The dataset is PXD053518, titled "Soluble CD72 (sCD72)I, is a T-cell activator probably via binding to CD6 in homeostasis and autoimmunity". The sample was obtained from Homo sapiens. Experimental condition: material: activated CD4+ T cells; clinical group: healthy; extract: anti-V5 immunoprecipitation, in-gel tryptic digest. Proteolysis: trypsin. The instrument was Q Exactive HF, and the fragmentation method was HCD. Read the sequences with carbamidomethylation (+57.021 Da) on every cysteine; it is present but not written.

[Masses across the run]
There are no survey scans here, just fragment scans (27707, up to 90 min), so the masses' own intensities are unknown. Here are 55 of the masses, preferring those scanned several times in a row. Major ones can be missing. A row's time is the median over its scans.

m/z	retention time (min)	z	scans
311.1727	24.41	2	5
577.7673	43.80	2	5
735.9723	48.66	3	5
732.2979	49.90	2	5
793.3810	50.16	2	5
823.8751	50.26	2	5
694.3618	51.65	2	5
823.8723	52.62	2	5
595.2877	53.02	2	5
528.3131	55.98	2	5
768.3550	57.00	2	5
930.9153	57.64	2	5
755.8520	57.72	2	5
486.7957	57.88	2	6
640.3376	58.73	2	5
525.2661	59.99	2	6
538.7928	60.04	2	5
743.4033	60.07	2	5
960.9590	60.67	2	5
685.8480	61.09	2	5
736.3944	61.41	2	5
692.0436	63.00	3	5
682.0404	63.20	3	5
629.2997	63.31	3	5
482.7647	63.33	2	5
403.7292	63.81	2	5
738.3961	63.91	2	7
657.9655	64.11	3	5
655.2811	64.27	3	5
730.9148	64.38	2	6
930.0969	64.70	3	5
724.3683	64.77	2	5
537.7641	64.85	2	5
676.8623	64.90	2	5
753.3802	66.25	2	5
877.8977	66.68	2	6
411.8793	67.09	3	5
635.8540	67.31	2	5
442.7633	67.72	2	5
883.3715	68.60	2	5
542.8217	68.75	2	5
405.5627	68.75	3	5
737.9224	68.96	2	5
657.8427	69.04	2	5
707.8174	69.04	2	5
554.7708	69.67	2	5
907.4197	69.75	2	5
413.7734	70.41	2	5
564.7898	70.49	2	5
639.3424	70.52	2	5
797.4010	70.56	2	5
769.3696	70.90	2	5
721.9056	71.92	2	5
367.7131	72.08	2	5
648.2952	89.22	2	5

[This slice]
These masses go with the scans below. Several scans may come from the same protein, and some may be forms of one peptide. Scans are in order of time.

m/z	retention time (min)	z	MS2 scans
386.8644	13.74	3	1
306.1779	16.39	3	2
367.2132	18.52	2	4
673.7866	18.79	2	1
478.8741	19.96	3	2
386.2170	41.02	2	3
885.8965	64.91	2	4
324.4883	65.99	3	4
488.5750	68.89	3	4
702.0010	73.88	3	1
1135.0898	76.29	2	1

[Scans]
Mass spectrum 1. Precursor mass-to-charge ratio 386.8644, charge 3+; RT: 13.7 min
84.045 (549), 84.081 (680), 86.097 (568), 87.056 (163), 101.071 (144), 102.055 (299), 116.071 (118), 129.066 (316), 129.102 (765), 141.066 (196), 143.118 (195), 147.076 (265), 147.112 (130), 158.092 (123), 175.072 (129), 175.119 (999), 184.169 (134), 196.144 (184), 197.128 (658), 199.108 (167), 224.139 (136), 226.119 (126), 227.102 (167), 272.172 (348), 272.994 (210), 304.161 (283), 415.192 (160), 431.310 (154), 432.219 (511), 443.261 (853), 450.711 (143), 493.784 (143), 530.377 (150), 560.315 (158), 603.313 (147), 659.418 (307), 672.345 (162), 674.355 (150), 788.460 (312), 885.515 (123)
First choice: QLNENKQER - 0.90
Assignments:
84.045,imm(E-H2O)
84.081,imm(K-NH3)
86.097,imm(L/I)
87.056,imm(N)
101.071,a1
102.055,imm(E)
158.092,y1-NH3
175.119,y1
224.139,b2-H2O
304.161,y2
415.192,y3-NH3
432.219,y3
450.711,y7-NH3^2
560.315,y4
674.355,y5

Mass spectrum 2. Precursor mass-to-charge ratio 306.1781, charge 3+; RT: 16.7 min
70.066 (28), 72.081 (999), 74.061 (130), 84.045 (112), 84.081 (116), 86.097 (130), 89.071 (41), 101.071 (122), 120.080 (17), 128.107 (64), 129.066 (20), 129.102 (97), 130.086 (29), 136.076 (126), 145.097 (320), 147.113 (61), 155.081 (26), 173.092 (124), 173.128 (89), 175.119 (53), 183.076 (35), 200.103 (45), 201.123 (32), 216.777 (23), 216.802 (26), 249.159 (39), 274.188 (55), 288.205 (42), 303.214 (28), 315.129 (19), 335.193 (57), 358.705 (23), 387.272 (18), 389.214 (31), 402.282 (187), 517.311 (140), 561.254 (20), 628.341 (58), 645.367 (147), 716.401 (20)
First choice: VTAQDVRK - 0.99
Assignments:
72.081,imm(V)
74.061,y1^2
84.045,imm(Q-NH3)
84.081,imm(K-NH3)
101.071,imm(Q)
129.102,y1-H2O
130.086,y1-NH3
145.097,int(TA-CO)
147.113,y1
155.081,int(TA-H2O)
173.092,int(TA)
173.128,a2
200.103,int(AQ)
201.123,b2
303.214,y2
315.129,int(AQD)
358.705,y6^2
402.282,y3
517.311,y4
628.341,y5-NH3
645.367,y5
716.401,y6

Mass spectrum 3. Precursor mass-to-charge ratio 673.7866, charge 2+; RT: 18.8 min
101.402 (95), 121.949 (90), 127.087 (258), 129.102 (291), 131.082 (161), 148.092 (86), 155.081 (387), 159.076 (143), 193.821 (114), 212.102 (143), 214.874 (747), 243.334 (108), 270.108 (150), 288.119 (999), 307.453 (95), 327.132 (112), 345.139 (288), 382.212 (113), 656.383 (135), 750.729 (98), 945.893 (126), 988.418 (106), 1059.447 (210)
First choice: ASEAKEGEEAGPGD - 0.90
Assignments:
127.087,int(GP-CO)
131.082,a2
155.081,int(GP)
159.076,b2
212.102,int(GPG)
270.108,b3-H2O
288.119,b3
327.132,y4-H2O
345.139,y4
988.418,y10
1059.447,b11

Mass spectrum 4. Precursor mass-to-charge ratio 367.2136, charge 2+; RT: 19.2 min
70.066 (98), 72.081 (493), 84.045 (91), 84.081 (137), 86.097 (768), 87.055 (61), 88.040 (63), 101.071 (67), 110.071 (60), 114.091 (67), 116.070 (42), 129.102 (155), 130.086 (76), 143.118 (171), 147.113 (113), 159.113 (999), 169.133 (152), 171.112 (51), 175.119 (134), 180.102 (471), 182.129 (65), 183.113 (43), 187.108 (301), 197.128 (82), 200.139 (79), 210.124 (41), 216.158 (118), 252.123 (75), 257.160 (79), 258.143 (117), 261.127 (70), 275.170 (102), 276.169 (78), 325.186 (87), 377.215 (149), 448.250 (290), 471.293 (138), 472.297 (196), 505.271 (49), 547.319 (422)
First choice: SVVATTR - 0.99
Assignments:
72.081,imm(V)
143.118,int(VA-CO)
159.113,a2
171.112,int(VA)
175.119,y1
187.108,b2
276.169,y2
377.215,y3
448.250,y4
547.319,y5

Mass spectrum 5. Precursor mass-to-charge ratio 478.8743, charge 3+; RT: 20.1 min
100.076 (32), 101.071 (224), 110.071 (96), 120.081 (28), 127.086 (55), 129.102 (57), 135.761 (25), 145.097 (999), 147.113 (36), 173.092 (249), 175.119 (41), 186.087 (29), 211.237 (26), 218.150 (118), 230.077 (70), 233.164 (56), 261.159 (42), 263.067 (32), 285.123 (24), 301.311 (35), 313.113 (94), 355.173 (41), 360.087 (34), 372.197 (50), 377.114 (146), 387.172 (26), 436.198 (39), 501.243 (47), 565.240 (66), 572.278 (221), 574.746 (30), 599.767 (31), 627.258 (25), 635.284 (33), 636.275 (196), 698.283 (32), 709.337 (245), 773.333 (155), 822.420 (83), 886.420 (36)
First choice: TANDM[+15.9949]IHAENM[+15.9949]R - 0.99
Assignments:
110.071,imm(H)
145.097,a2
173.092,b2
175.119,y1
186.087,int(AN)
230.077,int(ND)
355.173,y6-CH4SO^2
372.197,y3-CH4SO
377.114,int(NDM[+15.9949])
387.172,y6^2
436.198,y3
501.243,y4-CH4SO
565.240,y4
572.278,y5-CH4SO
574.746,y9^2
636.275,y5
709.337,y6-CH4SO
773.333,y6
822.420,y7-CH4SO
886.420,y7

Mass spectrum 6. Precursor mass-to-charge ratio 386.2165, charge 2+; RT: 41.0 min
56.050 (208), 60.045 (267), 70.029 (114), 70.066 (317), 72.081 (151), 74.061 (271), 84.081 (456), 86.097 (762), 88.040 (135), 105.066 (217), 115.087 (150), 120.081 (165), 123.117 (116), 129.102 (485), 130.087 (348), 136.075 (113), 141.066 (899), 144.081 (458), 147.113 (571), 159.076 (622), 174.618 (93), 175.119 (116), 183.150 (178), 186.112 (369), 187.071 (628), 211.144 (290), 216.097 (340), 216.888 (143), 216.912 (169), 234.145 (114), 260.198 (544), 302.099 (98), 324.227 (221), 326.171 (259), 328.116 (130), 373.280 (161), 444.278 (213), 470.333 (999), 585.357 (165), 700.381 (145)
First choice: ADDPLLK - 0.90; else ADDPIIK - 0.05
The sequence fits with Ile and with Leu.
Assignments, taking the likeliest candidate:
70.066,imm(P)
84.081,imm(K-NH3)
86.097,imm(L/I)
88.040,imm(D)
129.102,y1-H2O
130.087,y1-NH3
147.113,y1
159.076,a2
183.150,int(PL-CO)
187.071,b2
211.144,int(PL)
260.198,y2
302.099,b3
324.227,int(PLL)
326.171,int(DPL)
328.116,int(DDP)
373.280,y3
470.333,y4
585.357,y5
700.381,y6

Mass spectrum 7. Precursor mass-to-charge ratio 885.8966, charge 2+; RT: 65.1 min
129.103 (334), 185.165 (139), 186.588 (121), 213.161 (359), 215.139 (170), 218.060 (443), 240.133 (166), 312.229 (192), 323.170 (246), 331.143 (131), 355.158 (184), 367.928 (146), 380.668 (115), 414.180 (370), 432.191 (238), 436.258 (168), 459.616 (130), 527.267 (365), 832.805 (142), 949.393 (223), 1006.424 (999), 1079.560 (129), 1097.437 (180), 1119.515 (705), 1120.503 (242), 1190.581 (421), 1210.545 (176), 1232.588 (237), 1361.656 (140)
First choice: no reliable match

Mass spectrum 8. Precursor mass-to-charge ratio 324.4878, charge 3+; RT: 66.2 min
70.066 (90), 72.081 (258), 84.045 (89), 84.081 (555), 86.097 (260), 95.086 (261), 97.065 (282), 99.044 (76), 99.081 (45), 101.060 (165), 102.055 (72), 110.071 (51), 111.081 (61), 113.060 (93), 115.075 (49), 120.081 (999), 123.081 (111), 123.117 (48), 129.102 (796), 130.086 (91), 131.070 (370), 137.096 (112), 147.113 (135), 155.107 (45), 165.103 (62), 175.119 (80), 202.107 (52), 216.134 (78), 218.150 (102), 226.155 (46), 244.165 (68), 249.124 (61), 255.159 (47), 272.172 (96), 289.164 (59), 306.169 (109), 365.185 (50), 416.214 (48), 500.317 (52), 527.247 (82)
First choice: SKFEDM[+15.9949]AK - 0.80; else SKFDEM[+15.9949]AK - 0.15
The evidence is split between these peptides.
Assignments, taking the likeliest candidate:
84.045,imm(E-H2O)
84.081,imm(K-NH3)
102.055,imm(E)
120.081,imm(F)
129.102,y1-H2O
130.086,y1-NH3
147.113,y1
216.134,b2
218.150,y2
365.185,y3
416.214,y4-CH4SO

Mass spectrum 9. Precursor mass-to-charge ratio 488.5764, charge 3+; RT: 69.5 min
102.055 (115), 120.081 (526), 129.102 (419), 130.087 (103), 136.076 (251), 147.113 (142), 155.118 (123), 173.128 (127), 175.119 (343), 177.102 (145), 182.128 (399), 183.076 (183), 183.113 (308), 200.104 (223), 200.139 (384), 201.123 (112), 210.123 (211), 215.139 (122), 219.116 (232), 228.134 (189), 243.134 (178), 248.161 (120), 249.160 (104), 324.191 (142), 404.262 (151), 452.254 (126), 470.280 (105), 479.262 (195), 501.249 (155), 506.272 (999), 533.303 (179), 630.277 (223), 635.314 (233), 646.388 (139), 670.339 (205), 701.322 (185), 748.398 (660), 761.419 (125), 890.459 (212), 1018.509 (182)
First choice: AQM[+15.9949]VQEDLEKTR - 0.99
Assignments:
102.055,imm(E)
175.119,y1
183.076,b2-NH3
200.104,b2
404.262,y3
501.249,y8-NH3^2
533.303,y4
646.388,y5
761.419,y6
890.459,y7
1018.509,y8

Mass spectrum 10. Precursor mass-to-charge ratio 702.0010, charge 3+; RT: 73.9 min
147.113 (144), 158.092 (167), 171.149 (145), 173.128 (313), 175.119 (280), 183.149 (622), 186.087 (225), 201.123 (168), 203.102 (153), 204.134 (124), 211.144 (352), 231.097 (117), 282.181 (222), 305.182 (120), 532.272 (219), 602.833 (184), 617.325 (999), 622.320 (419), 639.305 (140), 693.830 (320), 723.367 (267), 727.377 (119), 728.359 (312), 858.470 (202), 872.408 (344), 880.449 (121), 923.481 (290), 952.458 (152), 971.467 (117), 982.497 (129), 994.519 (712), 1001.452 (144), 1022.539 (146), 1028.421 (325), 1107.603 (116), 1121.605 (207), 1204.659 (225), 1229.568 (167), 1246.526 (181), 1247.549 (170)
First choice: VTTM[+15.9949]DAELEFAIQPNTTGK with a sodium ion in place of a proton (+21.982 Da); the site is not settled - 0.40
Assignments:
147.113,y1
173.128,a2
201.123,b2
204.134,y2
305.182,y3
617.325,y6
727.377,y7-H2O
728.359,y7-NH3
858.470,y8
1028.421,b9
1246.526,b11

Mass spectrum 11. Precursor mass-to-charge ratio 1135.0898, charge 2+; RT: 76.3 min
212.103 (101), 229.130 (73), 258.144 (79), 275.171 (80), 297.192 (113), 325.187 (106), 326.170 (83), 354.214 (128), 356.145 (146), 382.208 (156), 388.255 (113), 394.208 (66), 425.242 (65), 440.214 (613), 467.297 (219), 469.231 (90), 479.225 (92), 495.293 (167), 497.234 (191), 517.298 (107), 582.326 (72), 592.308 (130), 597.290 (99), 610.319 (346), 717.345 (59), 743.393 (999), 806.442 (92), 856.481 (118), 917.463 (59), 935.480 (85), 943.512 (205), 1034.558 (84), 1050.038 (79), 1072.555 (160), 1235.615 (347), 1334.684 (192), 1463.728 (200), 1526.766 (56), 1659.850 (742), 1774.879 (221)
First choice: LGPGGLDPVEVYESLPEELQK - 0.90
Assignments:
212.103,int(GPG)
258.144,y2-NH3
275.171,y2
297.192,a4
325.187,b4
326.170,int(LDP)
354.214,a5
356.145,int(PEE)
382.208,b5
388.255,y3
425.242,int(LDPV)
440.214,int(PGGLD)
467.297,a6
469.231,int(LPEE)
495.293,b6
517.298,y4
582.326,a7
592.308,b7-H2O
597.290,int(PEELQ)
610.319,b7
717.345,int(PVEVYE)
743.393,y6
806.442,b9
856.481,y7
917.463,b10-H2O
935.480,b10
943.512,y8
1034.558,b11
1050.038,y19^2
1072.555,y9
1235.615,y10
1334.684,y11
1463.728,y12
1526.766,b15
1659.850,y14
1774.879,y15

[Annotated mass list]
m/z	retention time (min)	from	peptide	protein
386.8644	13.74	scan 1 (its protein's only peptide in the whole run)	QLNENKQER	U2AF2 (rests on one peptide)
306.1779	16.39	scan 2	VTAQDVRK	MSN
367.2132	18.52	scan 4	SVVATTR	ZC3HAV1
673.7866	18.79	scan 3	ASEAKEGEEAGPGD	CDC37
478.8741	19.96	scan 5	TANDM[+15.9949]IHAENM[+15.9949]R	MSN
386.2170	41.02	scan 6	ADDPLLK	DCPS (or a close relative)
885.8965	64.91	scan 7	unlabelled	-
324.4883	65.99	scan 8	SKFEDM[+15.9949]AK (uncertain)	HMGB2, if the peptide is right
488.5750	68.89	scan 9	AQM[+15.9949]VQEDLEKTR	MSN
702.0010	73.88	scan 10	VTTM[+15.9949]DAELEFAIQPNTTGK plus a sodium ion in place of a proton (+21.982 Da), site not determined (only a guess)	MSN (or a close relative), if the peptide is right
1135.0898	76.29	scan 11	LGPGGLDPVEVYESLPEELQK	CDC37

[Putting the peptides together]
- Scans 2, 5 and 9: 3 peptides of Moesin (MSN, P26038). These scans cover residues 65-72, 449-460 and 539-550 of its 577 residues. Scan 10 may belong here too.
- Scans 3 and 11: 2 peptides of Hsp90 co-chaperone Cdc37 (CDC37, Q16543). These scans cover residues 287-307 and 348-361 of its 378 residues.